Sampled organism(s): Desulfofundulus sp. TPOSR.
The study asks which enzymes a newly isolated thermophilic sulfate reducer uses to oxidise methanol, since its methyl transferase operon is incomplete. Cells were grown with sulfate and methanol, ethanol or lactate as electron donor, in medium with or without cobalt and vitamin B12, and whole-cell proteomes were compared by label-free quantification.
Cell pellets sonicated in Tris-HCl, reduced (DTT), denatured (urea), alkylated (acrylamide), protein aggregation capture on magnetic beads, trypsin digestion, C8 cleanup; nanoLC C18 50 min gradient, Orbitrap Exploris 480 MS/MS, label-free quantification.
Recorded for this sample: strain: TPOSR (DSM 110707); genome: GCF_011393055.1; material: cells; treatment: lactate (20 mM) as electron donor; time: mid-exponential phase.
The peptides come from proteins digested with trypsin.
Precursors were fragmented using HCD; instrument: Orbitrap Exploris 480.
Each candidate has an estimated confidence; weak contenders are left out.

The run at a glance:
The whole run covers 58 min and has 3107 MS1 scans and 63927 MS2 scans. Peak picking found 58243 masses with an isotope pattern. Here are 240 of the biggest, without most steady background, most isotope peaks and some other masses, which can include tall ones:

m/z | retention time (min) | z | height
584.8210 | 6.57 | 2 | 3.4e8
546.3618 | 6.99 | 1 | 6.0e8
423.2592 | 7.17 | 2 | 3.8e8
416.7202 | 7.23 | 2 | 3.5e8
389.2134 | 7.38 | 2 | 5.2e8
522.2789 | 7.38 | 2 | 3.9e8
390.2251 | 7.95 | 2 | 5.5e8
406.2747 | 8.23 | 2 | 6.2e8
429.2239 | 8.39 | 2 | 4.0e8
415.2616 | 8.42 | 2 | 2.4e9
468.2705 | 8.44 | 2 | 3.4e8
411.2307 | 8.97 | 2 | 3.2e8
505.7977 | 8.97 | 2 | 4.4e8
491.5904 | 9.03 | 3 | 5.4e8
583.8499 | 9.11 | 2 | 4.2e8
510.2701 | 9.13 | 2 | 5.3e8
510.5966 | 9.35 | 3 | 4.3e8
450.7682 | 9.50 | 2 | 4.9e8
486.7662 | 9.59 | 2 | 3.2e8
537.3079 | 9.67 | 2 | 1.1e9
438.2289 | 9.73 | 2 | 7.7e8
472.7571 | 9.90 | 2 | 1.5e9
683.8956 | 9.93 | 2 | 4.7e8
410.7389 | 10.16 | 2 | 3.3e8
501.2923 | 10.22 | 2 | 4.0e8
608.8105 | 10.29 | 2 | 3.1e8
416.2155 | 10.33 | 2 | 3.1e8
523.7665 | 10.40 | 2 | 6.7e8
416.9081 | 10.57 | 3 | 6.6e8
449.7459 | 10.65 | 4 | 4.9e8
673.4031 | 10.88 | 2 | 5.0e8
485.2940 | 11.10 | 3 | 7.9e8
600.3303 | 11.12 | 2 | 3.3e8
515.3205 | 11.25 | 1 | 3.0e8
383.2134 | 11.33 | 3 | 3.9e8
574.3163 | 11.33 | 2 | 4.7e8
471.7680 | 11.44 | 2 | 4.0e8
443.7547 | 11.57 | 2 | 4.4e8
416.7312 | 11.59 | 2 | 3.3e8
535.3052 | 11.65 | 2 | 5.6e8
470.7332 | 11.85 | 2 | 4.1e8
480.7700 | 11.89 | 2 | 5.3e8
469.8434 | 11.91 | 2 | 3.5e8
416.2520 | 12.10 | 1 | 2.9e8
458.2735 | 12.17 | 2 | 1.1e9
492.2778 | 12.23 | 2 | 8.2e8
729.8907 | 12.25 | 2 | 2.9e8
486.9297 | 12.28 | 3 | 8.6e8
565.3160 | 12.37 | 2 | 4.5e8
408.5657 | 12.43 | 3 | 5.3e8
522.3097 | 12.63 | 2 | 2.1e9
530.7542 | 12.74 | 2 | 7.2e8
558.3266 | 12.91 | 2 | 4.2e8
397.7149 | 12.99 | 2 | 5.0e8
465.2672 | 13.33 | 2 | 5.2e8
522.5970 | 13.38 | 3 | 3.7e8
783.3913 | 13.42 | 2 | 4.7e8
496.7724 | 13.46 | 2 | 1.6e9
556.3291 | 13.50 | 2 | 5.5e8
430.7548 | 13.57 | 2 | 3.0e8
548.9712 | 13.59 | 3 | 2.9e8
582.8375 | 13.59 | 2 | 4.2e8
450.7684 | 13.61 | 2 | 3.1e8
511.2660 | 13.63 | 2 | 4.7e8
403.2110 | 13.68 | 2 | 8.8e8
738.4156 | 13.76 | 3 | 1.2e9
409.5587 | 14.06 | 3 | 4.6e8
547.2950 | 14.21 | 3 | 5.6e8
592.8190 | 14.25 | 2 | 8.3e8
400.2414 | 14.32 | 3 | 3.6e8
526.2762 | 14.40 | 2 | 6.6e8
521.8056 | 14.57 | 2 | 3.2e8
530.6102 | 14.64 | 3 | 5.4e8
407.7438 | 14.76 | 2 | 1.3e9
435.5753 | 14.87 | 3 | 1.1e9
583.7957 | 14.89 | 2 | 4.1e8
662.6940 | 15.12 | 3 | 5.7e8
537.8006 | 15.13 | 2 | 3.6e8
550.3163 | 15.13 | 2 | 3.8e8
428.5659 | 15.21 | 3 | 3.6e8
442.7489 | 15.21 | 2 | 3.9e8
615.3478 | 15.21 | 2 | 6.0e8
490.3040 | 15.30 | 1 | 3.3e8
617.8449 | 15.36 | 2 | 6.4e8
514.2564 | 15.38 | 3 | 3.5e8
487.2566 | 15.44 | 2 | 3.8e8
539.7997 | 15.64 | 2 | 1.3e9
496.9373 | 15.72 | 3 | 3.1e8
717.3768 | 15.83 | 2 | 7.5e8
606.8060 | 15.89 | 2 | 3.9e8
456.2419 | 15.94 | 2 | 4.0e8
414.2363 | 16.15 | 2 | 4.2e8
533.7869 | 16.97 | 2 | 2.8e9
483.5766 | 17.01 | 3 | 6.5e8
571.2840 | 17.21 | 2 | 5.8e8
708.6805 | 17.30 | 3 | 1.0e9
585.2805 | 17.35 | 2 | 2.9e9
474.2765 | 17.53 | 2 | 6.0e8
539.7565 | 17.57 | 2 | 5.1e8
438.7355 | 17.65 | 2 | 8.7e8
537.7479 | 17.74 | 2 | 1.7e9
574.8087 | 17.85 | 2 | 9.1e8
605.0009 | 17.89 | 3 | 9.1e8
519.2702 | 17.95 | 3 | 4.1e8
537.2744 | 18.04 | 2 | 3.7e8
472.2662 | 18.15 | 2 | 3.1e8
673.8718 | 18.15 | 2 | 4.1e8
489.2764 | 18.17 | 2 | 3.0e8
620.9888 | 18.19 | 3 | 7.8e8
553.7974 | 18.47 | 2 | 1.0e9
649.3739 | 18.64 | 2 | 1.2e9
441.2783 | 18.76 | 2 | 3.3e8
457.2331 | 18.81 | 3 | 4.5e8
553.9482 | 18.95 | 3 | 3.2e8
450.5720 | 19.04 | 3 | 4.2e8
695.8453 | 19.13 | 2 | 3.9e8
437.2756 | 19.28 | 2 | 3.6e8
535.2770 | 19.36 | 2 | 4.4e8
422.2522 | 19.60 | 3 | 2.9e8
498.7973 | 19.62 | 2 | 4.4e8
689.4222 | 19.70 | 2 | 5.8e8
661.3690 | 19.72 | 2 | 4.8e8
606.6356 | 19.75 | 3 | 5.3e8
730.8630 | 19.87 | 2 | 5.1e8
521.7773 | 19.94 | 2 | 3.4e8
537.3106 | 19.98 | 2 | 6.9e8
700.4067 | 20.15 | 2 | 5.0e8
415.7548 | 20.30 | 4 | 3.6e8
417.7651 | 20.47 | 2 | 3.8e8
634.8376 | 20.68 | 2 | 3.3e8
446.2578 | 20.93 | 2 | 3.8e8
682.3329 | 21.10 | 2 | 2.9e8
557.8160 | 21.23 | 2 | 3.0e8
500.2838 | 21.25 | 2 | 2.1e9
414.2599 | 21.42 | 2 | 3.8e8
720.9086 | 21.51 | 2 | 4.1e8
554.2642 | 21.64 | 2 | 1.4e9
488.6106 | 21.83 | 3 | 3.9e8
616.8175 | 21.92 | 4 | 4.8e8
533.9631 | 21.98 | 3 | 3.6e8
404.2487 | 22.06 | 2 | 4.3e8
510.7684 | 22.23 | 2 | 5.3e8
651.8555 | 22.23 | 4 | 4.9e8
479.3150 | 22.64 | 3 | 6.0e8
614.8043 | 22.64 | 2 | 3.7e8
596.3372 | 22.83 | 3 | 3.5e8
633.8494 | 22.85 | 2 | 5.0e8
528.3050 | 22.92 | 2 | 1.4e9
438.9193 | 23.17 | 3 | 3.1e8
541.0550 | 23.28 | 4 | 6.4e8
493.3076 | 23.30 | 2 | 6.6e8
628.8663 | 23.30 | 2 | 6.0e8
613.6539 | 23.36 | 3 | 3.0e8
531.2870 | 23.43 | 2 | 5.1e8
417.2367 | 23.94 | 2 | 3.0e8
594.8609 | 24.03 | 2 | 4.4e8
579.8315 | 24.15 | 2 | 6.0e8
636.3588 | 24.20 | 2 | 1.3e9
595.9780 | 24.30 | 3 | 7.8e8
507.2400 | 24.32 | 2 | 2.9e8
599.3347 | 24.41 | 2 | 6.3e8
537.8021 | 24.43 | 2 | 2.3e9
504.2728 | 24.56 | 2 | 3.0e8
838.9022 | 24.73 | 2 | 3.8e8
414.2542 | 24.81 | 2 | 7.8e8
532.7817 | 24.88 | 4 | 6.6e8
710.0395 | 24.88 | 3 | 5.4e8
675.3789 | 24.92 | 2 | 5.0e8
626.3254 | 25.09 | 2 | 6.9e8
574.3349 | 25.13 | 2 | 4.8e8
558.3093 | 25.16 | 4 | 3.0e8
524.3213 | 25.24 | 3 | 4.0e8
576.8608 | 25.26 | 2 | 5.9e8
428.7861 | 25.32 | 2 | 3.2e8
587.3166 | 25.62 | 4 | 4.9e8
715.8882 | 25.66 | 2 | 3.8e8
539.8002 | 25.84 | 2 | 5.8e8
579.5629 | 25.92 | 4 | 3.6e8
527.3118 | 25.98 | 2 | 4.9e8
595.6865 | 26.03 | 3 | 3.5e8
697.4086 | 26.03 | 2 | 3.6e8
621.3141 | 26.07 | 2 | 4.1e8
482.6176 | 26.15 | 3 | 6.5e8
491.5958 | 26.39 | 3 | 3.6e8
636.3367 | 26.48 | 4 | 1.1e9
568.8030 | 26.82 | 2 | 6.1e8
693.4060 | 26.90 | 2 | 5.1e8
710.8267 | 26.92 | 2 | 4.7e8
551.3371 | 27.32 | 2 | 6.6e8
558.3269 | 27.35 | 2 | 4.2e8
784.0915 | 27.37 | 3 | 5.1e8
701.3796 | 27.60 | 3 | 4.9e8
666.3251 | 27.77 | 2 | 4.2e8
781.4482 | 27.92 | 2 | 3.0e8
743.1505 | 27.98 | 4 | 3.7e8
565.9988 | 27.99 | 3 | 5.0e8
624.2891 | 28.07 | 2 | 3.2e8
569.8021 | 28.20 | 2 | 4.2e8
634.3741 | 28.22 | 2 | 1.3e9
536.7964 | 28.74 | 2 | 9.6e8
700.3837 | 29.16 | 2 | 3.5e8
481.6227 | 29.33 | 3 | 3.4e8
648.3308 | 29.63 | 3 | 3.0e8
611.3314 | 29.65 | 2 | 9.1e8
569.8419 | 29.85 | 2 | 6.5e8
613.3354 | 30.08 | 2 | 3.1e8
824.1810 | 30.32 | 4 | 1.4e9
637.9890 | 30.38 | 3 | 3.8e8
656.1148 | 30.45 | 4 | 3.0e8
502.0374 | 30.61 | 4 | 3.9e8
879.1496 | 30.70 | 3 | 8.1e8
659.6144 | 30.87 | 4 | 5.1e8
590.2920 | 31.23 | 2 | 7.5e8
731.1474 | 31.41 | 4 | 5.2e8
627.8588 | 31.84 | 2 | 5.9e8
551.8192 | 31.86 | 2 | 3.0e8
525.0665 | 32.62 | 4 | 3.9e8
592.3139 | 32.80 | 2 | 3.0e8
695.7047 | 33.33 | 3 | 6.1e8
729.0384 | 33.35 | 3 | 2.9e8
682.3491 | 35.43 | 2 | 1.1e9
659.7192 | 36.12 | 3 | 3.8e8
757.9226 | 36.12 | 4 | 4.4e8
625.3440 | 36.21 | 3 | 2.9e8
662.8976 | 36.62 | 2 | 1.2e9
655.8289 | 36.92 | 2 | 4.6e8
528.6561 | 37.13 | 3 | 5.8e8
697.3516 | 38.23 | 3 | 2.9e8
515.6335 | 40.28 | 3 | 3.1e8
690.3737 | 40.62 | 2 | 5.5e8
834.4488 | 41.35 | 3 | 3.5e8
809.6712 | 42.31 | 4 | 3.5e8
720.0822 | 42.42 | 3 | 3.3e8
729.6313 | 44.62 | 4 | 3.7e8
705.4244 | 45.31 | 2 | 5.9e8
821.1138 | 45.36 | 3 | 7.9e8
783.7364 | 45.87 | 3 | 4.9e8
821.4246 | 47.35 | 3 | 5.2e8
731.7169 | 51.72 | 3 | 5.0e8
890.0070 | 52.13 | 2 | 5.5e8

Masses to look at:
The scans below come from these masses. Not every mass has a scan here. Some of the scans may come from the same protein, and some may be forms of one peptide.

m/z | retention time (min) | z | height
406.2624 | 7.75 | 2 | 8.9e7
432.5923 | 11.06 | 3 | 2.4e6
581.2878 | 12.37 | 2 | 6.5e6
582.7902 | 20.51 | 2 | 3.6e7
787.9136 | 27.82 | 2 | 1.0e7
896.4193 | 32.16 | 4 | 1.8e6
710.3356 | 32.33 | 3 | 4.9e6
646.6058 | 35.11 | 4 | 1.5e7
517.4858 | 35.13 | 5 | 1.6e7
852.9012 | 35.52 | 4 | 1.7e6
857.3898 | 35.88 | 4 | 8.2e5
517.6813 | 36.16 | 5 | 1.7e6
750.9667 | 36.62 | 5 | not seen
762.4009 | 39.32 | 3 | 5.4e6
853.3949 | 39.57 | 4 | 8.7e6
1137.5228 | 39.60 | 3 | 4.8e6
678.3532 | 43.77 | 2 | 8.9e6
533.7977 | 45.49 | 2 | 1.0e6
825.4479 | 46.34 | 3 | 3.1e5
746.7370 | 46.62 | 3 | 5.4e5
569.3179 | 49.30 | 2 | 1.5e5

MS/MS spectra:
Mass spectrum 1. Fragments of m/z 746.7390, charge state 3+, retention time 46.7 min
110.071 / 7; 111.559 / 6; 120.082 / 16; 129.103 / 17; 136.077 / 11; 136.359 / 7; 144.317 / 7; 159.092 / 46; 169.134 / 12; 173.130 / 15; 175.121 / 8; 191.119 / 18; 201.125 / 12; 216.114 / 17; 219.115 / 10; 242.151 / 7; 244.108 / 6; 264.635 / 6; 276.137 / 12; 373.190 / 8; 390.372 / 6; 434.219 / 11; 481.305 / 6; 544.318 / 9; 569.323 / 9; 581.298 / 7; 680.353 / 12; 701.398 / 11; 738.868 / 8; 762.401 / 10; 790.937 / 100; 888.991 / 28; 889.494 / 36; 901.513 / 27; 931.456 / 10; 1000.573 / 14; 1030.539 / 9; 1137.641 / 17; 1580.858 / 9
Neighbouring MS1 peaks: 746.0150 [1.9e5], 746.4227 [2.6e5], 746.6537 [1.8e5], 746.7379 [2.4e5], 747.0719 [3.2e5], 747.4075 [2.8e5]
First choice: AFGWPVPQFAHVSLILGQDR
Posterior probability: 90%
Labelled peaks: 790.937 y14²⁺ | 159.092 W immonium | 889.494 y16²⁺+i | 888.991 y16²⁺ | 901.513 y8 | 191.119 a2 | 216.114 GW-CO internal | 1137.641 y10 | 120.082 F immonium | 173.130 SL-CO internal | 1000.573 y9 | 276.137 b3 | 201.125 SL internal | 680.353 PQFAHV internal | 701.398 y6 | 219.115 b2 | 569.323 y10²⁺ | 1580.858 y14 | 175.121 y1 | 373.190 PQF internal | 110.071 H immonium | 244.108 GW internal

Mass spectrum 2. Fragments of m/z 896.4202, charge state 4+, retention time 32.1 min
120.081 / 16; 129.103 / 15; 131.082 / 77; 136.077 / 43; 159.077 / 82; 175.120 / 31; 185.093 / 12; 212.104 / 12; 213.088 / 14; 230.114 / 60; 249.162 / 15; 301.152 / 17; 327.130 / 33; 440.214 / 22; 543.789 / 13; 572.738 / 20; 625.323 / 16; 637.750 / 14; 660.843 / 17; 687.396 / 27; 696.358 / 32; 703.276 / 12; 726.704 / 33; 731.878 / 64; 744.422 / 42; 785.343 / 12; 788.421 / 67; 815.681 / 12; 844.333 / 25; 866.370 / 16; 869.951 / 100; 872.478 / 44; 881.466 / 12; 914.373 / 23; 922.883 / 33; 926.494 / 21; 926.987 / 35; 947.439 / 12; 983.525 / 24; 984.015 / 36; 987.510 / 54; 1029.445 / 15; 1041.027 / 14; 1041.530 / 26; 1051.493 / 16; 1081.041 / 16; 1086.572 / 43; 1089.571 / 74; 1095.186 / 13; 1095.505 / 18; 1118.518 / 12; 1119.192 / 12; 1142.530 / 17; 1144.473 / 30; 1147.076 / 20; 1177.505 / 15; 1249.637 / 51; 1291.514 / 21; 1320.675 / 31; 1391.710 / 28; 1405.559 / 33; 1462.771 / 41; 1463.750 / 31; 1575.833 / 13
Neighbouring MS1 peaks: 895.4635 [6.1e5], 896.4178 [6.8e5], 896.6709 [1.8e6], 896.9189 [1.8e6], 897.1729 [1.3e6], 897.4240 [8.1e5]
First choice: SAAANAEHNYDM[Oxidation]NPDNLYIAAAYVDQGPTWKR
Posterior probability: 99%
Labelled peaks: 869.951 y15²⁺ | 159.077 b2 | 131.082 a2 | 788.421 y14²⁺ | 731.878 y13²⁺ | 230.114 b3 | 987.510 y8 | 1249.637 y10 | 872.478 y7 | 136.077 Y immonium | 1086.572 y9 | 744.422 y6 | 327.130 NPD internal | 922.883 b17²⁺ | 726.704 y19³⁺ | 1405.559 b13 | 696.358 y12²⁺ | 1320.675 y11 | 175.120 y1 | 1144.473 b11 | 1391.710 y12 | 687.396 y5 | 1041.530 y18²⁺+i | 983.525 y17²⁺ | 914.373 b17-NH3²⁺ | 440.214 PDNL internal | 1291.514 b12 | 926.494 y16²⁺ | 572.738 b11²⁺ | 660.843 y11²⁺ | 301.152 b4 | 625.323 y10²⁺ | 866.370 b9 | 1081.041 y19-NH3²⁺ | 1029.445 b10 | 1041.027 y18²⁺ | 213.088 PD internal | 637.750 b12-NH3²⁺ | 543.789 y9²⁺ | 1575.833 y14 | 703.276 b13²⁺ | 212.104 b3-H2O | 185.093 PD-CO internal | 1118.518 y29³⁺

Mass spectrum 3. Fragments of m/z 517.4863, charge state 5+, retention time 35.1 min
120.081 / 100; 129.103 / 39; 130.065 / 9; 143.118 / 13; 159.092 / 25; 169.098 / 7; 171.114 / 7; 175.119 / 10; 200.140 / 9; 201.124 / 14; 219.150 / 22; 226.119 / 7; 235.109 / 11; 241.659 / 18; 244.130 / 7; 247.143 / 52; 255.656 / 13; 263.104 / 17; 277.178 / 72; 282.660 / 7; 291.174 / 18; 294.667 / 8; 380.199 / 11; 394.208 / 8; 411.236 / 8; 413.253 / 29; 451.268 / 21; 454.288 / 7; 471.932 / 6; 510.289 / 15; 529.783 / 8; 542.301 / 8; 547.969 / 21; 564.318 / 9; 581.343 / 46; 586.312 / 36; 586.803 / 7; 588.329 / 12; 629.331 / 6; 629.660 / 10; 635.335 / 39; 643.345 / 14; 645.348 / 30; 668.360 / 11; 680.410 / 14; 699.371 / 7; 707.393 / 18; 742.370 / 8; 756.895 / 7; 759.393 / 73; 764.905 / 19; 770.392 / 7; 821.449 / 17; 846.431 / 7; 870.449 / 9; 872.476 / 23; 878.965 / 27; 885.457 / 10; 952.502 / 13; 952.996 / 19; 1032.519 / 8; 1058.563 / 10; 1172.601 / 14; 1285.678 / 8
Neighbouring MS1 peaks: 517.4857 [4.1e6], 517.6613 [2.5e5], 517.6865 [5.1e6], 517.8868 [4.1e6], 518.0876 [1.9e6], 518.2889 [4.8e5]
First choice: VAKNPAVFDLDKLNWLNGHYIR
Posterior probability: 99%
Labelled peaks: 120.081 F immonium | 759.393 y6 | 247.143 b5-NH3²⁺ | 581.343 b6 | 635.335 y15³⁺ | 586.312 y14³⁺ | 645.348 y5 | 413.253 b4 | 878.965 y14²⁺ | 159.092 W immonium | 872.476 y7 | 451.268 y3 | 547.969 y13³⁺ | 952.996 y15²⁺+i | 764.905 y12²⁺ | 291.174 b6²⁺ | 707.393 y11²⁺ | 821.449 y13²⁺ | 263.104 FD internal | 680.410 b7 | 643.345 y10²⁺ | 1172.601 y9 | 255.656 b5²⁺ | 952.502 y15²⁺ | 143.118 a2 | 588.329 y4 | 668.360 y16³⁺ | 235.109 FD-CO internal | 380.199 y6²⁺ | 175.119 y1 | 1058.563 y8 | 870.449 y14-NH3²⁺ | 564.318 b6-NH3 | 200.140 AK internal | 529.783 y8²⁺ | 411.236 AKNP internal | 1285.678 y10 | 294.667 y4²⁺ | 742.370 y6-NH3 | 171.114 b2 | 244.130 DK internal | 282.660 b6-NH3²⁺ | 169.098 PA internal | 586.803 y9²⁺ | 471.932 y11³⁺

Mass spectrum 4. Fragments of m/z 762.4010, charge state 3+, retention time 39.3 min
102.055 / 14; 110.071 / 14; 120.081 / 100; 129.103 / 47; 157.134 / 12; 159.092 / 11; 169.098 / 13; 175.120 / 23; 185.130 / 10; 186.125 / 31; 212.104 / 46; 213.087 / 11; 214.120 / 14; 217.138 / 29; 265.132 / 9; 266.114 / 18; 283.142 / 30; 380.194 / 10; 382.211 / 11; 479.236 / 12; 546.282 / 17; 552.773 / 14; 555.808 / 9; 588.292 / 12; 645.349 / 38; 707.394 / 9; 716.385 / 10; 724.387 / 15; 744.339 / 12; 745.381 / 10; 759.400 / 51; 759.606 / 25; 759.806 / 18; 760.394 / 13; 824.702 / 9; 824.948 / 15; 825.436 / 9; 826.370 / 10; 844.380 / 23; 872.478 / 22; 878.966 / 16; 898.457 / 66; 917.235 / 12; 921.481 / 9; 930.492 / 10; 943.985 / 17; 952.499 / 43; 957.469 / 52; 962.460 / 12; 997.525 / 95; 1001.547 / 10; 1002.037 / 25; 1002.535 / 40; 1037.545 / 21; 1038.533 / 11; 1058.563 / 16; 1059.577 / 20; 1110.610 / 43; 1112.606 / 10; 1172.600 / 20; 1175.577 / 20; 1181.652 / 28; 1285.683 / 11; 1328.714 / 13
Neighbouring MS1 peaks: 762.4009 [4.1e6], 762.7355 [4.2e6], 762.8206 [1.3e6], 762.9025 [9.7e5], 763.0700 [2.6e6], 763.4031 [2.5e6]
Relative to scan 3, the neutral mass is about 298.21 Da lighter. The peaks in common include that scan's y6, y7, y8, y9, y10, y11²⁺, y14²⁺ and y15²⁺.
First choice: NPAVFDLDKLNWLNGHYIR
Posterior probability: 99%
Labelled peaks: 120.081 F immonium | 759.400 y6 | 212.104 b2 | 952.499 y15²⁺ | 1002.535 y16²⁺+i | 645.349 y5 | 283.142 b3 | 1002.037 y16²⁺ | 175.120 y1 | 872.478 y7 | 1037.545 y17²⁺ | 1172.600 y9 | 266.114 b3-NH3 | 943.985 y15-NH3²⁺ | 878.966 y14²⁺ | 1058.563 y8 | 724.387 y18³⁺ | 110.071 H immonium | 1285.683 y10 | 382.211 b4 | 159.092 W immonium | 265.132 b3-H2O | 707.394 y11²⁺

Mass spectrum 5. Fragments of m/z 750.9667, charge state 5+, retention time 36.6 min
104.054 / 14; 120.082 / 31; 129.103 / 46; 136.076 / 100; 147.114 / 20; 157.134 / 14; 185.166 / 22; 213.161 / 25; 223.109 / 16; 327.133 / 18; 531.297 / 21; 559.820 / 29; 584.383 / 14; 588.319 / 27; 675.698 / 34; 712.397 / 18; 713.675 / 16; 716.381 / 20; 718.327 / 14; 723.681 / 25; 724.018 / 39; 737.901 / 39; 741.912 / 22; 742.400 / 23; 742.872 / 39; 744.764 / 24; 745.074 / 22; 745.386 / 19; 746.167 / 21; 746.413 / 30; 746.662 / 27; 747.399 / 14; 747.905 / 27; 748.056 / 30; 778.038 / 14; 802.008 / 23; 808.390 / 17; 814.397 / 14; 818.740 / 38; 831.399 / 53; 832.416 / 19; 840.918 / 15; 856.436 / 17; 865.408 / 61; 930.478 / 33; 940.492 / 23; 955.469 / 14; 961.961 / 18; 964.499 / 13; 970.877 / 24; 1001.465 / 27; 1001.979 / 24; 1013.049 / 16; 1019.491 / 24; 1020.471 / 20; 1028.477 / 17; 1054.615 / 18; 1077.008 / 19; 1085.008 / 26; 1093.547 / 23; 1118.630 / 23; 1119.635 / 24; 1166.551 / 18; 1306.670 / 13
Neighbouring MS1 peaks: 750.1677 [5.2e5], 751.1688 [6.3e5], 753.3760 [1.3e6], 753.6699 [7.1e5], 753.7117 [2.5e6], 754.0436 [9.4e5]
First choice: VIKSAAANAEHNYDMNPDNLYIAAAYVDQGPTWK
Posterior probability: 90%
Labelled peaks: 136.076 Y immonium | 865.408 b16²⁺ | 831.399 y7 | 129.103 y1-H2O | 724.018 b20³⁺+i | 742.872 b14²⁺ | 930.478 y8 | 588.319 y5 | 1085.008 b20²⁺ | 213.161 b2 | 723.681 b20³⁺ | 1093.547 y9 | 185.166 a2 | 531.297 y4 | 716.381 y6 | 147.114 y1 | 1166.551 b21²⁺ | 327.133 NPD internal | 808.390 b15²⁺ | 1028.477 b19²⁺ | 778.038 b21³⁺ | 104.054 M immonium | 1306.670 y12

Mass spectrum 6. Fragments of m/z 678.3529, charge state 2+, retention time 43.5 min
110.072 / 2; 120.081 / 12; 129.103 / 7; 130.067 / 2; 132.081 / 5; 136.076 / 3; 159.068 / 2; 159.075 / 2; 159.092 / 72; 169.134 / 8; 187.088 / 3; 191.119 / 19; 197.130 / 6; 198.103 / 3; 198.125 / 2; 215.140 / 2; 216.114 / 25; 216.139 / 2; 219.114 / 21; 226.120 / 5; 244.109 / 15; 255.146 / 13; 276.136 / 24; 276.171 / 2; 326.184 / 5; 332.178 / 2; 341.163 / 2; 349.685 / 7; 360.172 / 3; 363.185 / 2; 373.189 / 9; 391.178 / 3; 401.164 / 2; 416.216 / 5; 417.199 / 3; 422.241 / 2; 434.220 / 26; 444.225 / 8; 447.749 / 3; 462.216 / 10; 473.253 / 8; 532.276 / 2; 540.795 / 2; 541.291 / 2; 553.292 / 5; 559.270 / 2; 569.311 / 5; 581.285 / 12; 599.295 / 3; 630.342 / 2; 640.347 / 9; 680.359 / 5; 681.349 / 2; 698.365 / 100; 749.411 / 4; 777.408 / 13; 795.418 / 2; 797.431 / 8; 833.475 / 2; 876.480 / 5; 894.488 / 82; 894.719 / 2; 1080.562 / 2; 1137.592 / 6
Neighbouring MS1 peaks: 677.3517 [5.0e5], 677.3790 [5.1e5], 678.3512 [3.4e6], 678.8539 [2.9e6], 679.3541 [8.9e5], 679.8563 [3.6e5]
Against scan 1, this peptide measures about 882.50 Da lighter. Recurring here: scan 1's b2 and b3. Shifted by that mass, divided by the ion's charge: that scan's y14 to 698.365 (y6 here), y14²⁺ to 349.685 (y6²⁺ here), y16²⁺ to 447.749 (y8²⁺ here).
First choice: AFGWPVPQFAHV
Posterior probability: 99%
Labelled peaks: 698.365 y6 | 894.488 y8 | 159.092 W immonium | 434.220 a4 | 216.114 GW-CO internal | 276.136 b3 | 219.114 b2 | 191.119 a2 | 244.109 GW internal | 255.146 y2 | 120.081 F immonium | 581.285 PQFAH internal | 462.216 b4 | 640.347 PVPQFA internal | 373.189 PQF internal | 169.134 PV-CO internal | 797.431 y7 | 444.225 PQFA internal | 473.253 y4 | 349.685 y6²⁺ | 197.130 PV internal | 1137.592 y10 | 326.184 y3 | 569.311 PVPQF internal | 226.120 PQ internal | 447.749 y8²⁺ | 391.178 FGW internal | 532.276 y9-NH3²⁺ | 110.072 H immonium | 422.241 PVPQ internal | 1080.562 y9 | 341.163 GWP internal | 559.270 b5 | 198.125 PQ-CO internal

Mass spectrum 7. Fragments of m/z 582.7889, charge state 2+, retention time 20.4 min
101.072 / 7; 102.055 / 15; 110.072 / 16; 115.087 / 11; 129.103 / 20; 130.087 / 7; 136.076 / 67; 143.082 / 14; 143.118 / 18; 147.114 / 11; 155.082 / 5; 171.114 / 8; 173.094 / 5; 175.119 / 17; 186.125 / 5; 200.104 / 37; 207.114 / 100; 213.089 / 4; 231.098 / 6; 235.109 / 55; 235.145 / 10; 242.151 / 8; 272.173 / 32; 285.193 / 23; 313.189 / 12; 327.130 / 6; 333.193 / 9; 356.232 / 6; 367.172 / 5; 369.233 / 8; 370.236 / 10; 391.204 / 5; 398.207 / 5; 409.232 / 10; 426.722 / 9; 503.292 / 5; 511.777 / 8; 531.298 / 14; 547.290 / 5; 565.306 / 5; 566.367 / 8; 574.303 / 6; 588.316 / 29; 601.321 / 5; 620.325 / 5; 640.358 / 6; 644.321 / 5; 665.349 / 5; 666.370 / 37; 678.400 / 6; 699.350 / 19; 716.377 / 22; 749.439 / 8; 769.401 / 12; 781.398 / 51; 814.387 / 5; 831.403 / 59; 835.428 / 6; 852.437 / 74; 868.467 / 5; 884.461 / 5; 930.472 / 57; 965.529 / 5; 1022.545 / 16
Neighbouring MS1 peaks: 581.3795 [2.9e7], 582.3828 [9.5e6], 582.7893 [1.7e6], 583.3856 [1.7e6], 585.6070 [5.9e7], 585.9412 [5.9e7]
Against scan 5, this peptide measures about 2586.23 Da lighter. The peaks in common include that scan's y1, y4, y5, y6, y7 and y8.
First choice: AYVDQGPTWK
Posterior probability: 99%
Labelled peaks: 207.114 a2 | 136.076 Y immonium | 831.403 y7 | 930.472 y8 | 235.109 b2 | 588.316 y5 | 716.377 y6 | 129.103 y1-H2O | 699.350 y6-NH3 | 531.298 y4 | 147.114 y1 | 333.193 y2 | 130.087 y1-NH3 | 101.072 Q immonium | 155.082 GP internal

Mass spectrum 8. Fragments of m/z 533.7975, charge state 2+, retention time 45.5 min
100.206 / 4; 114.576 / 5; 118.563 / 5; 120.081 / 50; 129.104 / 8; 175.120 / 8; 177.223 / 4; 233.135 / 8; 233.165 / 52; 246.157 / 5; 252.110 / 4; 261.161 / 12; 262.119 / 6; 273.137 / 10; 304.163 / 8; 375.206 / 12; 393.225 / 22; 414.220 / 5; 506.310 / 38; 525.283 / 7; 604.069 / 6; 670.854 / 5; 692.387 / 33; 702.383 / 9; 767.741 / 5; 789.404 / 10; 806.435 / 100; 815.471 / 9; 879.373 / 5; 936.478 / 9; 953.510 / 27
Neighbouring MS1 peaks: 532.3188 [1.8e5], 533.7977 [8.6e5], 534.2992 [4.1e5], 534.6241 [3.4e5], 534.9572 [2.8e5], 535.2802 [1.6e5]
First choice: LFNWLFAR
Posterior probability: 99%
Labelled peaks: 806.435 y6 | 233.165 a2 | 120.081 F immonium | 506.310 y4 | 692.387 y5 | 953.510 y7 | 393.225 y3 | 261.161 b2 | 375.206 b3 | 789.404 y6-NH3 | 936.478 y7-NH3 | 175.120 y1 | 525.283 parent-NH3²⁺ | 262.119 FN internal | 246.157 y2

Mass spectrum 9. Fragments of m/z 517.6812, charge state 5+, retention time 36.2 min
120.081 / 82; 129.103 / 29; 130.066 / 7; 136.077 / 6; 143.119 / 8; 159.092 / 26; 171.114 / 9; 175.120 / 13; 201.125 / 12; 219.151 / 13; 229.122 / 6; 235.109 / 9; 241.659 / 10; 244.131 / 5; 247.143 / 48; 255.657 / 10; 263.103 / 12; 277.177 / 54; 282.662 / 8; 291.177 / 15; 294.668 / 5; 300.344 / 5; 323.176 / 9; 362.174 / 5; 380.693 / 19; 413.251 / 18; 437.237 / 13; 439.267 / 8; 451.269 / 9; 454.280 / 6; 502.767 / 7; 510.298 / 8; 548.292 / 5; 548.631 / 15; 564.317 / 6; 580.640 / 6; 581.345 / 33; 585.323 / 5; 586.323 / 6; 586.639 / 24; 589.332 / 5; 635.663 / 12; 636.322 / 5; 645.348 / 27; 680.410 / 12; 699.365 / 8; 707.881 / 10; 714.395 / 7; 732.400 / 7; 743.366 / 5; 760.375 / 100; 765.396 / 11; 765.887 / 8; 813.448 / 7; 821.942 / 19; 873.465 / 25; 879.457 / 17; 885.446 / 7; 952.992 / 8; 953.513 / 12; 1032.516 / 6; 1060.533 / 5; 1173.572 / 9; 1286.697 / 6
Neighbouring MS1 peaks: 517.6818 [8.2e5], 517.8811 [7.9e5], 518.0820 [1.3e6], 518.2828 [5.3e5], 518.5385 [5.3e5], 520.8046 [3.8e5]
Against scan 3, this peptide measures about 0.97 Da heavier. Recurring here: scan 3's b5²⁺, b6, b6²⁺, b7, y1, y3, y4²⁺ and y5. Moved by the same mass, divided by the ion's charge: scan 3's y6 to 760.375, y6²⁺ to 380.693, y7 to 873.465, y9 to 1173.572, y11²⁺ to 707.881.
First choice: VAKNPAVFDLDKLNWLN[Deamidated]GHYIR
Posterior probability: 99%
Labelled peaks: 760.375 y6 | 120.081 F immonium | 247.143 b5-NH3²⁺ | 581.345 b6 | 645.348 y5 | 159.092 W immonium | 873.465 y7 | 586.639 y14³⁺ | 380.693 y6²⁺ | 821.942 y13²⁺ | 413.251 b4 | 879.457 y14²⁺ | 291.177 b6²⁺ | 437.237 y7²⁺ | 175.120 y1 | 680.410 b7 | 201.125 DL-CO internal | 635.663 y15³⁺ | 263.103 FD internal | 765.396 y12²⁺ | 255.657 b5²⁺ | 707.881 y11²⁺ | 171.114 b2 | 451.269 y3 | 1173.572 y9 | 323.176 y5²⁺ | 235.109 FD-CO internal | 952.992 y15²⁺ | 699.365 y11-NH3²⁺ | 510.298 b5 | 143.119 a2 | 282.662 b6-NH3²⁺ | 564.317 b6-NH3 | 136.077 Y immonium | 229.122 DL internal | 244.131 DK internal | 548.292 y13³⁺ | 294.668 y4²⁺ | 362.174 VFD internal

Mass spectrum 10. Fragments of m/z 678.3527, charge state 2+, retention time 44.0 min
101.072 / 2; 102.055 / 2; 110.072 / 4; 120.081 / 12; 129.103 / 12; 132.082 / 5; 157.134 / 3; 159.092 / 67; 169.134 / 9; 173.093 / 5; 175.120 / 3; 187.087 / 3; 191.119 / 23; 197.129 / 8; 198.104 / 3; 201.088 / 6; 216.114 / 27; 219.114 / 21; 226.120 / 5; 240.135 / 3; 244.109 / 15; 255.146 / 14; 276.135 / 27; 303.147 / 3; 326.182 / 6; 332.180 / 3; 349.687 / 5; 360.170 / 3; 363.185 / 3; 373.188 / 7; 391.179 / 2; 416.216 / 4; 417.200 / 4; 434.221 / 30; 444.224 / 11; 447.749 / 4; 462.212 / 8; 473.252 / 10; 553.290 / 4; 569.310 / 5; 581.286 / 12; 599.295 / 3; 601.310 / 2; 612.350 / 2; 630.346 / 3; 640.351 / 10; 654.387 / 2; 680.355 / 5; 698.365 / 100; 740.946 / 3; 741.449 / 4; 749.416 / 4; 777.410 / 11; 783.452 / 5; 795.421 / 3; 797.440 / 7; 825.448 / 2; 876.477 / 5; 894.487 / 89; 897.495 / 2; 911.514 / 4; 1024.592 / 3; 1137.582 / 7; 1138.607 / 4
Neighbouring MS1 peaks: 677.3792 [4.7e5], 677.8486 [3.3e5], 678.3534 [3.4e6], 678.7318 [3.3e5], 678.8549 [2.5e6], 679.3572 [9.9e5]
Same precursor as scan 6. Shared peaks include that scan's y3, y4, y6, y6²⁺, y7, y8, y8²⁺ and y10.
First choice: AFGWPVPQFAHV
Posterior probability: 99%
Labelled peaks: 698.365 y6 | 894.487 y8 | 159.092 W immonium | 434.221 a4 | 216.114 GW-CO internal | 276.135 b3 | 191.119 a2 | 219.114 b2 | 244.109 GW internal | 255.146 y2 | 581.286 PQFAH internal | 120.081 F immonium | 444.224 PQFA internal | 640.351 PVPQFA internal | 473.252 y4 | 169.134 PV-CO internal | 197.129 PV internal | 462.212 b4 | 797.440 y7 | 373.188 PQF internal | 1137.582 y10 | 326.182 y3 | 349.687 y6²⁺ | 226.120 PQ internal | 569.310 PVPQF internal | 110.072 H immonium | 447.749 y8²⁺ | 391.179 FGW internal | 601.310 y5 | 101.072 Q immonium

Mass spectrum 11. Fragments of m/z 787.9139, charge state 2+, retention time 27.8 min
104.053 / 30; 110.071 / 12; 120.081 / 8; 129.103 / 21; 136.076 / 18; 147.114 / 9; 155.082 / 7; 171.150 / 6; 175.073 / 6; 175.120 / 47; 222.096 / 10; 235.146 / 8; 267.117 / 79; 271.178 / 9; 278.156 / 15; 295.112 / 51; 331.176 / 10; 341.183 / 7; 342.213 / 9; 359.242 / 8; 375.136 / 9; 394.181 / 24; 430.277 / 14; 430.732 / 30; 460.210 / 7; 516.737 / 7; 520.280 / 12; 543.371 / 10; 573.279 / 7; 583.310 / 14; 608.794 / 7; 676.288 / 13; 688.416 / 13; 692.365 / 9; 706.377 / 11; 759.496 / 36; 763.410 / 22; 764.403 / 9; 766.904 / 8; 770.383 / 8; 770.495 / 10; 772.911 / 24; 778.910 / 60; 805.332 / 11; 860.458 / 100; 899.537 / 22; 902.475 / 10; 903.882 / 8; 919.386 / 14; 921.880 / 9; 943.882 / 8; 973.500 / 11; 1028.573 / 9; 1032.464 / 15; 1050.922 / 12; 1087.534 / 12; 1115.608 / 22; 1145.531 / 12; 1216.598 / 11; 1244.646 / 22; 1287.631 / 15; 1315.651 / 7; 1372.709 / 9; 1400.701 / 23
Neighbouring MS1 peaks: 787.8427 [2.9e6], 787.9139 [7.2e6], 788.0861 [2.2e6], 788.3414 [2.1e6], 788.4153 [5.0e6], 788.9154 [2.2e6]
First choice: not identified

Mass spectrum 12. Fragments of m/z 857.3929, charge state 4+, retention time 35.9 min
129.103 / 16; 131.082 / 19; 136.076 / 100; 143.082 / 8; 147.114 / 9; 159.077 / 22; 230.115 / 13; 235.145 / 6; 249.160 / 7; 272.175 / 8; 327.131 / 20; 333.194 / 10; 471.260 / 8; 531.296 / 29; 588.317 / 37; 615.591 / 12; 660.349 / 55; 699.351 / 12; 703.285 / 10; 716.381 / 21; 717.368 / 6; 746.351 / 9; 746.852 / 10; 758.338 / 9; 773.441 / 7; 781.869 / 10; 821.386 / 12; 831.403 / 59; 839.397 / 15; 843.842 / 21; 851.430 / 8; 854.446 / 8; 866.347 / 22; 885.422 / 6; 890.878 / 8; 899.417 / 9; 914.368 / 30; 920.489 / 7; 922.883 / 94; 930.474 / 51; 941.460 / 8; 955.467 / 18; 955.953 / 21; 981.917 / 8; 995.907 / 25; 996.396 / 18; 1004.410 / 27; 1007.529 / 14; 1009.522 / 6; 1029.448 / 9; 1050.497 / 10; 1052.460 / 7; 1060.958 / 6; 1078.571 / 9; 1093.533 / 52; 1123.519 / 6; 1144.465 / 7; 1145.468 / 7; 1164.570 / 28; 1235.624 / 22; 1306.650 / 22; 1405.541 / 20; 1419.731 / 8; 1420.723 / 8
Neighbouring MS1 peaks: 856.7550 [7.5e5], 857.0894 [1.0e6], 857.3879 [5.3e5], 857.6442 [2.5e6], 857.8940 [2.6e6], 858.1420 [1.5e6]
Against scan 2, the neutral mass is about 156.11 Da lighter. Shared peaks include that scan's b2, b3, b10, b11, b13, b13²⁺ and b17²⁺. Moved by the same mass: scan 2's y5 to 531.296 (y4 here), y6 to 588.317 (y5 here), y7 to 716.381 (y6 here), y8 to 831.403 (y7 here), y9 to 930.474 (y8 here).
First choice: SAAANAEHNYDM[Oxidation]NPDNLYIAAAYVDQGPTWK
Posterior probability: 99%
Labelled peaks: 136.076 Y immonium | 922.883 b17²⁺ | 831.403 y7 | 1093.533 y9 | 930.474 y8 | 588.317 y5 | 914.368 b17-NH3²⁺ | 531.296 y4 | 1164.570 y10 | 1004.410 b18²⁺ | 995.907 b18-NH3²⁺ | 866.347 b16²⁺ | 159.077 b2 | 1235.624 y11 | 1306.650 y12 | 716.381 y6 | 1405.541 b13 | 327.131 NPD internal | 131.082 a2 | 129.103 y1-H2O | 230.115 b3 | 699.351 y6-NH3 | 333.194 y2 | 703.285 b13²⁺ | 1029.448 b10 | 147.114 y1 | 143.082 AA internal | 1420.723 y13+i | 1419.731 y13 | 1145.468 b11+i | 1144.465 b11 | 1052.460 b19-NH3²⁺ | 1060.958 b19²⁺

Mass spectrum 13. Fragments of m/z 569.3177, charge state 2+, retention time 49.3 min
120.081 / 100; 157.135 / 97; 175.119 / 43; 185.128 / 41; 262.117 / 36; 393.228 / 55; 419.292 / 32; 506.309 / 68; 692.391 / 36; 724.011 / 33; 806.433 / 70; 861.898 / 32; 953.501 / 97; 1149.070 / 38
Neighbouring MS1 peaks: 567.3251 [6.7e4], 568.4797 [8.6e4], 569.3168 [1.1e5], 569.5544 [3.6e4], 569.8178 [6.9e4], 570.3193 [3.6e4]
Relative to scan 8, this peptide measures about 71.04 Da heavier. Shared peaks include scan 8's y1, y3, y4, y5, y6 and y7.
First choice: ALFNWLFAR
Posterior probability: 99%
Labelled peaks: 120.081 F immonium | 157.135 a2 | 953.501 y7 | 806.433 y6 | 506.309 y4 | 393.228 y3 | 175.119 y1 | 185.128 b2 | 692.391 y5

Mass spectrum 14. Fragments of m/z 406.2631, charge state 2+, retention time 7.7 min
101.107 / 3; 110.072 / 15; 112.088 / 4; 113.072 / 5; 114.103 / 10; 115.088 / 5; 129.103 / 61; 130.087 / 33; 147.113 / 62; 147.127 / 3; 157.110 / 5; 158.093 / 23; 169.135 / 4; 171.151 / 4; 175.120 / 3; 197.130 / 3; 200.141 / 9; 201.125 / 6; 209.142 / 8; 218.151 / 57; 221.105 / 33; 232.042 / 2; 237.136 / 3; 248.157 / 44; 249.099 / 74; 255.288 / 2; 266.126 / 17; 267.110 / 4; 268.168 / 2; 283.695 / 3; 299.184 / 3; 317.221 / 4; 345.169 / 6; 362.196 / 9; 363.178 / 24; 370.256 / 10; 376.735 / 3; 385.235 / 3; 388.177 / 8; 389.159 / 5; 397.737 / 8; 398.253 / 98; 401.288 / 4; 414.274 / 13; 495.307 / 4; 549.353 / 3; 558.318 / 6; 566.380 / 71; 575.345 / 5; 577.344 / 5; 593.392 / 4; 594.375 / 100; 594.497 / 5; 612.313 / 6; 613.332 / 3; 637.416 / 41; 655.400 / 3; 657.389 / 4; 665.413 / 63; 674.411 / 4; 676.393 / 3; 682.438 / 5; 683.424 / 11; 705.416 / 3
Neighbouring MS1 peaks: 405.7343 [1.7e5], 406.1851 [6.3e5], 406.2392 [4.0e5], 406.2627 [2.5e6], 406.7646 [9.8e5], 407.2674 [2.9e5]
First choice: RAAVPVAK
Posterior probability: 95%
Labelled peaks: 594.375 b6 | 398.253 b4 | 566.380 a6 | 665.413 b7 | 147.113 y1 | 129.103 y1-H2O | 218.151 y2 | 248.157 b5²⁺ | 637.416 a7 | 130.087 y1-NH3 | 414.274 y4 | 370.256 a4 | 200.141 y2-H2O | 201.125 y2-NH3 | 577.344 b6-NH3 | 317.221 y3 | 495.307 b5 | 112.088 R-NH3 immonium | 169.135 VP-CO internal | 299.184 b3 | 197.130 VP internal | 101.107 K immonium | 268.168 AVP internal

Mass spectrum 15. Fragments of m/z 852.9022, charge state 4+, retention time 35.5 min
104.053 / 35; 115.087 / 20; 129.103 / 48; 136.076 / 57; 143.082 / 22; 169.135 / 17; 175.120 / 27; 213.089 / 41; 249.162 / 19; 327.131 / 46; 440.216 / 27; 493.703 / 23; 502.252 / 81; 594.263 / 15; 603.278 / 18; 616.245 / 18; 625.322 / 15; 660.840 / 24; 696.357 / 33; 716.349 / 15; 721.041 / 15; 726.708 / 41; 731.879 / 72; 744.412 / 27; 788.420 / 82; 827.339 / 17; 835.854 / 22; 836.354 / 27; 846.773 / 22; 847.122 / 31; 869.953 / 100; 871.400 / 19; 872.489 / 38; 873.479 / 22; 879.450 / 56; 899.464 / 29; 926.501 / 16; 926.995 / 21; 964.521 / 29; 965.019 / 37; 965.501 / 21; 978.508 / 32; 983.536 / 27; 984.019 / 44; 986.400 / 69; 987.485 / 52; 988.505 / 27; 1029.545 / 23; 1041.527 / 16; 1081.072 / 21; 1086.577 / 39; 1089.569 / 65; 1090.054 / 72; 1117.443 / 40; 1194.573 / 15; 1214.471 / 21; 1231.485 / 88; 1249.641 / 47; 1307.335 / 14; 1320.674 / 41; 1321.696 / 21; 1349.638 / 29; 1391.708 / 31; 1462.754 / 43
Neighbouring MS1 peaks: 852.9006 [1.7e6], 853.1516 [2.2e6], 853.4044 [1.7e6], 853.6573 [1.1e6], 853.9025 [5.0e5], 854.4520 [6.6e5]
Compared with scan 2, this peptide measures about 174.07 Da lighter. Recurring here: scan 2's y11²⁺, y12, y12²⁺, y13²⁺, y14²⁺, y15²⁺, y16²⁺ and y19³⁺. Moved by the same mass, divided by the ion's charge: scan 2's b12 to 1117.443 (b10 here), b13 to 1231.485 (b11 here), b13²⁺ to 616.245 (b11²⁺ here), b17²⁺ to 835.854 (b15²⁺ here).
First choice: AANAEHNYDMNPDNLYIAAAYVDQGPTWKR
Posterior probability: 99%
Labelled peaks: 869.953 y15²⁺ | 1231.485 b11 | 788.420 y14²⁺ | 731.879 y13²⁺ | 986.400 b9 | 1089.569 y19²⁺ | 136.076 Y immonium | 1249.641 y10 | 327.131 NPD internal | 1462.754 y13 | 726.708 y19³⁺ | 1320.674 y11 | 213.089 PD internal | 1117.443 b10 | 1086.577 y9 | 872.489 y7 | 104.053 M immonium | 696.357 y12²⁺ | 1391.708 y12 | 175.120 y1 | 744.412 y6 | 836.354 b15²⁺+i | 440.216 PDNL internal | 660.840 y11²⁺ | 493.703 b9²⁺ | 143.082 b2 | 835.854 b15²⁺ | 1214.471 b11-NH3 | 115.087 a2 | 616.245 b11²⁺ | 603.278 PDNLY internal | 827.339 b15-NH3²⁺ | 926.501 y16²⁺ | 625.322 y10²⁺ | 594.263 b6

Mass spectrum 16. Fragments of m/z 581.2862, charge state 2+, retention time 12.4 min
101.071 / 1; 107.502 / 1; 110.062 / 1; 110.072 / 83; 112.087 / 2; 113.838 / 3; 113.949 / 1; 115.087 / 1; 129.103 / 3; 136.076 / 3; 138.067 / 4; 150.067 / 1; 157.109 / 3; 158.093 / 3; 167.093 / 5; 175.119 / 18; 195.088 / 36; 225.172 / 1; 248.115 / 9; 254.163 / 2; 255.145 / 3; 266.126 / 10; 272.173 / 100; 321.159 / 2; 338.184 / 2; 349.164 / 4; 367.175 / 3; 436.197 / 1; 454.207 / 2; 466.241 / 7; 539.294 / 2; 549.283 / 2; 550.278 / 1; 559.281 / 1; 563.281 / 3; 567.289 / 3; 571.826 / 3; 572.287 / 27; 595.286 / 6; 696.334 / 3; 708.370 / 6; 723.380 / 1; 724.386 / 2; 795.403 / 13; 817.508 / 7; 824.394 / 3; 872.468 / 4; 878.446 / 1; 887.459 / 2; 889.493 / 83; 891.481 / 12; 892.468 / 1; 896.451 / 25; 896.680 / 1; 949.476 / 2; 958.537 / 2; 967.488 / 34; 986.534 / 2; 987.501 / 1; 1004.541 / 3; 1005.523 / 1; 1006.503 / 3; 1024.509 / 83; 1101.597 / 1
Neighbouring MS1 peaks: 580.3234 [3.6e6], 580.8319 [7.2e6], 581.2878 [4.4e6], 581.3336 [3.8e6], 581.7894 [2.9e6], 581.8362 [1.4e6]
First choice: HGATSIEQYR
Posterior probability: 99%
Labelled peaks: 1024.509 y9 | 110.072 H immonium | 195.088 b2 | 967.488 y8 | 572.287 parent-H2O²⁺ | 896.451 y7 | 175.119 y1 | 795.403 y6 | 266.126 b3 | 248.115 b3-H2O | 466.241 y3 | 708.370 y5 | 595.286 y4 | 167.093 a2 | 349.164 b4-H2O | 136.076 Y immonium | 696.334 b7 | 157.109 y1-H2O | 1006.503 y9-H2O | 824.394 b8 | 158.093 y1-NH3 | 567.289 b6 | 367.175 b4 | 321.159 y2-NH3 | 549.283 b6-H2O | 112.087 R-NH3 immonium | 949.476 y8-H2O | 454.207 b5 | 539.294 a6 | 338.184 y2 | 436.197 b5-H2O | 878.446 y7-H2O | 101.071 Q immonium

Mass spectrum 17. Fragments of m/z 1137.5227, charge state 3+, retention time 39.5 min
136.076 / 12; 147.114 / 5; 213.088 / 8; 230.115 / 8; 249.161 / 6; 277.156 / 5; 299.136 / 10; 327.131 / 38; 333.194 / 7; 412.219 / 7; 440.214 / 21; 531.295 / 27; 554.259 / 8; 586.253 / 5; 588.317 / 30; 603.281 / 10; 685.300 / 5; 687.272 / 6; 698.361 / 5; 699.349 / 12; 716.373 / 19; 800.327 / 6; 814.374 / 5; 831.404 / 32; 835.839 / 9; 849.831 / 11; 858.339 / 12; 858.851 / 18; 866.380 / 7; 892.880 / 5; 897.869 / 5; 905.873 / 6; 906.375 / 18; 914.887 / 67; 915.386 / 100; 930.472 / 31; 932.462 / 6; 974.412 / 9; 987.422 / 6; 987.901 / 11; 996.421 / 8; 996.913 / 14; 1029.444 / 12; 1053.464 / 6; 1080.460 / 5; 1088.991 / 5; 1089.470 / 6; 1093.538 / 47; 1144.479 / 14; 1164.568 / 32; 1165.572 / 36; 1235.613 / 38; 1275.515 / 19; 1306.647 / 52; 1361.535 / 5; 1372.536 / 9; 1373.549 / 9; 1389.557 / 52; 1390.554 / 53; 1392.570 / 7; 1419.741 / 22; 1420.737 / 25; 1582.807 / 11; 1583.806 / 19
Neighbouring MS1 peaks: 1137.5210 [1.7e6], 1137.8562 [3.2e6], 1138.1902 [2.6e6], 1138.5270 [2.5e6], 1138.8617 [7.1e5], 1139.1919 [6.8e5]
Against scan 12, this peptide measures about 16.00 Da lighter. Shared peaks include scan 12's y6, y7, y8, y9, y10, y11, y12 and y13. Shifted by that mass, divided by the ion's charge: that scan's b13 to 1389.557, b16²⁺ to 858.339, b17²⁺ to 914.887, b18²⁺ to 996.421.
First choice: SAAANAEHNYDMNPDNLYIAAAYVDQGPTWK
Posterior probability: 99%
Labelled peaks: 915.386 b17²⁺+i | 914.887 b17²⁺ | 1390.554 b13+i | 1389.557 b13 | 1306.647 y12 | 1093.538 y9 | 327.131 NPD internal | 1235.613 y11 | 1165.572 y10+i | 831.404 y7 | 1164.568 y10 | 930.472 y8 | 588.317 y5 | 531.295 y4 | 1420.737 y13+i | 1419.741 y13 | 440.214 PDNL internal | 1583.806 y14+i | 1275.515 b12 | 716.373 y6 | 906.375 b17-NH3²⁺ | 1144.479 b11 | 136.076 Y immonium | 699.349 y6-NH3 | 858.339 b16²⁺ | 1029.444 b10 | 1582.807 y14 | 849.831 b16-NH3²⁺ | 987.901 b18-NH3²⁺ | 603.281 PDNLY internal | 1373.549 b13-NH3+i | 1372.536 b13-NH3 | 996.421 b18²⁺ | 213.088 PD internal | 230.115 b3 | 333.194 y2 | 866.380 b9 | 905.873 b17-H2O²⁺ | 249.161 LY-CO internal | 987.422 b18-H2O²⁺ | 147.114 y1 | 814.374 y7-NH3 | 698.361 y6-H2O | 277.156 LY internal

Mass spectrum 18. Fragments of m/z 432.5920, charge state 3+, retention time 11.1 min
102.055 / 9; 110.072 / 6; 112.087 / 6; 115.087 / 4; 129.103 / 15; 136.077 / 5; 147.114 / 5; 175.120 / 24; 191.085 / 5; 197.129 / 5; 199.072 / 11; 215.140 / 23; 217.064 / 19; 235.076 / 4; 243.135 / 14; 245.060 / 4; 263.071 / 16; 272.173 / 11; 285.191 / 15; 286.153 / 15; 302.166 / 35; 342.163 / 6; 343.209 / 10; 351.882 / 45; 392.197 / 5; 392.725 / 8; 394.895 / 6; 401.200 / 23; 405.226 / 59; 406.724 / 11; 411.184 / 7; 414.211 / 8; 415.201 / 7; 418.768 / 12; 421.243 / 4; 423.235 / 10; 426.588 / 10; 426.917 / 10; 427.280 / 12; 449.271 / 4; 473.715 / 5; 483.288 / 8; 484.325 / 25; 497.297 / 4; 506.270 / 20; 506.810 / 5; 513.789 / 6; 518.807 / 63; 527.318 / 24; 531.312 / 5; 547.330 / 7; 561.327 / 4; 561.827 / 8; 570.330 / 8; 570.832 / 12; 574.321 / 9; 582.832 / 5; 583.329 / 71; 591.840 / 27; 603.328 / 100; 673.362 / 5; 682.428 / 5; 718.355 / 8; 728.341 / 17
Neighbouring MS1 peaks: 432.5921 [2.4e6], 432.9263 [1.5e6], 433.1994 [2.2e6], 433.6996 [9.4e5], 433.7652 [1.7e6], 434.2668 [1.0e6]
First choice: LEAEGRRPVLR
Posterior probability: 99%
Labelled peaks: 583.329 y10-NH3²⁺ | 518.807 y9-NH3²⁺ | 351.882 y9³⁺ | 591.840 y10²⁺ | 484.325 y4 | 527.318 y9²⁺ | 175.120 y1 | 215.140 a2 | 243.135 b2 | 427.280 y7²⁺ | 418.768 y7-NH3²⁺ | 406.724 b7²⁺ | 426.917 parent-NH3³⁺ | 426.588 parent-H2O³⁺ | 102.055 E immonium | 414.211 AEGR internal | 483.288 y8-NH3²⁺ | 394.895 y10³⁺ | 112.087 R-NH3 immonium | 582.832 y10-H2O²⁺ | 561.327 b10²⁺

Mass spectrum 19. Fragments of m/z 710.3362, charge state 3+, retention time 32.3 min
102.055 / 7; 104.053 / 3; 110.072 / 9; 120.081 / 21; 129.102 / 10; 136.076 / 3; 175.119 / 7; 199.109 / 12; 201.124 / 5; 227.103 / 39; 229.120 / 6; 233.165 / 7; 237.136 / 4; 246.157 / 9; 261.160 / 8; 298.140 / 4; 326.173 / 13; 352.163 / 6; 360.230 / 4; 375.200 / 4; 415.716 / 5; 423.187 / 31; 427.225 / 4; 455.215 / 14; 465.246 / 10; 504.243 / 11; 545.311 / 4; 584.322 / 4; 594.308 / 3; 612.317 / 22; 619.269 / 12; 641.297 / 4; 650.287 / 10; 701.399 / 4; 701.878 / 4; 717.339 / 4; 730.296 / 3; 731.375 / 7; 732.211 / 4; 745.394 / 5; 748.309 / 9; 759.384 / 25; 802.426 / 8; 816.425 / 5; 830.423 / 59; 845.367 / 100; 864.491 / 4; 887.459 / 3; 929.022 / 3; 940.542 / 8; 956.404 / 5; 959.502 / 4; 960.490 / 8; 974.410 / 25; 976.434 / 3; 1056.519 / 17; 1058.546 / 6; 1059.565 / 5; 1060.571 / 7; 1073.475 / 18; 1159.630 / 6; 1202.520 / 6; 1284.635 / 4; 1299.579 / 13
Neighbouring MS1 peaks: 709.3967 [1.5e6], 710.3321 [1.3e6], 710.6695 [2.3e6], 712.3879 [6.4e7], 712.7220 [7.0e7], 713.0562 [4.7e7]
First choice: HVDIFFAPEVEPEDEEAR
Posterior probability: 99%
Labelled peaks: 845.367 y7 | 830.423 b7 | 227.103 PE internal | 423.187 y7²⁺ | 974.410 y8 | 759.384 b6 | 612.317 b5 | 120.081 F immonium | 1073.475 y9 | 1056.519 b9 | 455.215 PEVE internal | 1299.579 y11 | 326.173 PEV internal | 199.109 PE-CO internal | 619.269 y5 | 504.243 y4 | 650.287 y11²⁺ | 465.246 b4 | 110.072 H immonium | 748.309 y6 | 246.157 y2 | 261.160 IF internal | 802.426 a7 | 175.119 y1 | 233.165 IF-CO internal | 102.055 E immonium | 352.163 b3 | 1202.520 y10 | 229.120 DI internal | 956.404 y8-H2O | 415.716 b7²⁺ | 201.124 DI-CO internal | 237.136 b2 | 1284.635 b11 | 375.200 y3 | 584.322 a5 | 298.140 APE internal | 730.296 y6-H2O | 594.308 b5-H2O

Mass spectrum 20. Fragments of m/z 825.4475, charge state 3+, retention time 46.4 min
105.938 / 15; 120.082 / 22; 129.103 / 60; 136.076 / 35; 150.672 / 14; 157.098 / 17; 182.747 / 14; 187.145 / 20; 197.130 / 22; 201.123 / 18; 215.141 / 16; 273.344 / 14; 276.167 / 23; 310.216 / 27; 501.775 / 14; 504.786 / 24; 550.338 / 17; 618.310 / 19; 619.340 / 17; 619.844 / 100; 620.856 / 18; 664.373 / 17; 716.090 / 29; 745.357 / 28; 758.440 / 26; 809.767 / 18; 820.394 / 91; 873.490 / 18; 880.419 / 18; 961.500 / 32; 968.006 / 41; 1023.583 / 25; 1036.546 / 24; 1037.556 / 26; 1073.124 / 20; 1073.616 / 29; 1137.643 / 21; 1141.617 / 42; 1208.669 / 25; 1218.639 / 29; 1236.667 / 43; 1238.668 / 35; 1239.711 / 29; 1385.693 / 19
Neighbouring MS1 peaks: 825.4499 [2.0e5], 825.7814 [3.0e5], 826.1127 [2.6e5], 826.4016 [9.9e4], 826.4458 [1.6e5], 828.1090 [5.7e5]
First choice: LFRDIVEYLSPPDVLVINDTR
Posterior probability: 90%
Labelled peaks: 619.844 y11²⁺ | 1236.667 b10 | 1141.617 y10 | 1238.668 y11 | 136.076 Y immonium | 1218.639 b10-H2O | 1037.556 b8+i | 1208.669 a10 | 1036.546 b8 | 276.167 y2 | 120.082 F immonium | 618.310 y5 | 873.490 b7

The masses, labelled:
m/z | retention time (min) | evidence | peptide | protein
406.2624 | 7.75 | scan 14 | RAAVPVAK | rplV
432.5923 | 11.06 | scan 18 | LEAEGRRPVLR | gltX
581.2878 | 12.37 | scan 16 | HGATSIEQYR | gltX
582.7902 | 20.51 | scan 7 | AYVDQGPTWK | rplV
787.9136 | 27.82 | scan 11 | not assigned | -
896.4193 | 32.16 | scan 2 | SAAANAEHNYDM[Oxidation]NPDNLYIAAAYVDQGPTWKR | rplV
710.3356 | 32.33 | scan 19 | HVDIFFAPEVEPEDEEAR | gltX
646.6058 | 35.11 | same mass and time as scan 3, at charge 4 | VAKNPAVFDLDKLNWLNGHYIR | gltX
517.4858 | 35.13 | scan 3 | VAKNPAVFDLDKLNWLNGHYIR | gltX
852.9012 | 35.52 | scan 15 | AANAEHNYDMNPDNLYIAAAYVDQGPTWKR | rplV
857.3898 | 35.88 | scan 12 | SAAANAEHNYDM[Oxidation]NPDNLYIAAAYVDQGPTWK | rplV
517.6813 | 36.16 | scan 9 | VAKNPAVFDLDKLNWLN[Deamidated]GHYIR | gltX
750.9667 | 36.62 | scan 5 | VIKSAAANAEHNYDMNPDNLYIAAAYVDQGPTWK | rplV
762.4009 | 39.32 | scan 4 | NPAVFDLDKLNWLNGHYIR | gltX
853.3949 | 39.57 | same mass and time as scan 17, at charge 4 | SAAANAEHNYDMNPDNLYIAAAYVDQGPTWK | rplV
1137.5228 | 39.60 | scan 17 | SAAANAEHNYDMNPDNLYIAAAYVDQGPTWK | rplV
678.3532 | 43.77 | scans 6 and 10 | AFGWPVPQFAHV | gltX
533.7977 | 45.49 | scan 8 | LFNWLFAR | gltX
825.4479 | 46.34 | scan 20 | LFRDIVEYLSPPDVLVINDTR | queA
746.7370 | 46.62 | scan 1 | AFGWPVPQFAHVSLILGQDR | gltX
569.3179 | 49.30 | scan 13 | ALFNWLFAR | gltX

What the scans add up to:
- Scans 1, 3, 4, 6, 8, 9, 10, 13, 16, 18 and 19: 9 peptides of Glutamate--tRNA ligase (gltX, A0A1M6G3F8, Desulfofundulus thermosubterraneus). These scans cover residues 24-32, 145-155, 230-249, 256-265, 306-327 and 380-397 of its 482 residues.
- Scans 2, 5, 7, 12, 14, 15 and 17: 6 peptides of Large ribosomal subunit protein uL22 (rplV, A0A1M6G8B6, Desulfofundulus thermosubterraneus). These scans cover residues 42-84 of its 111 residues.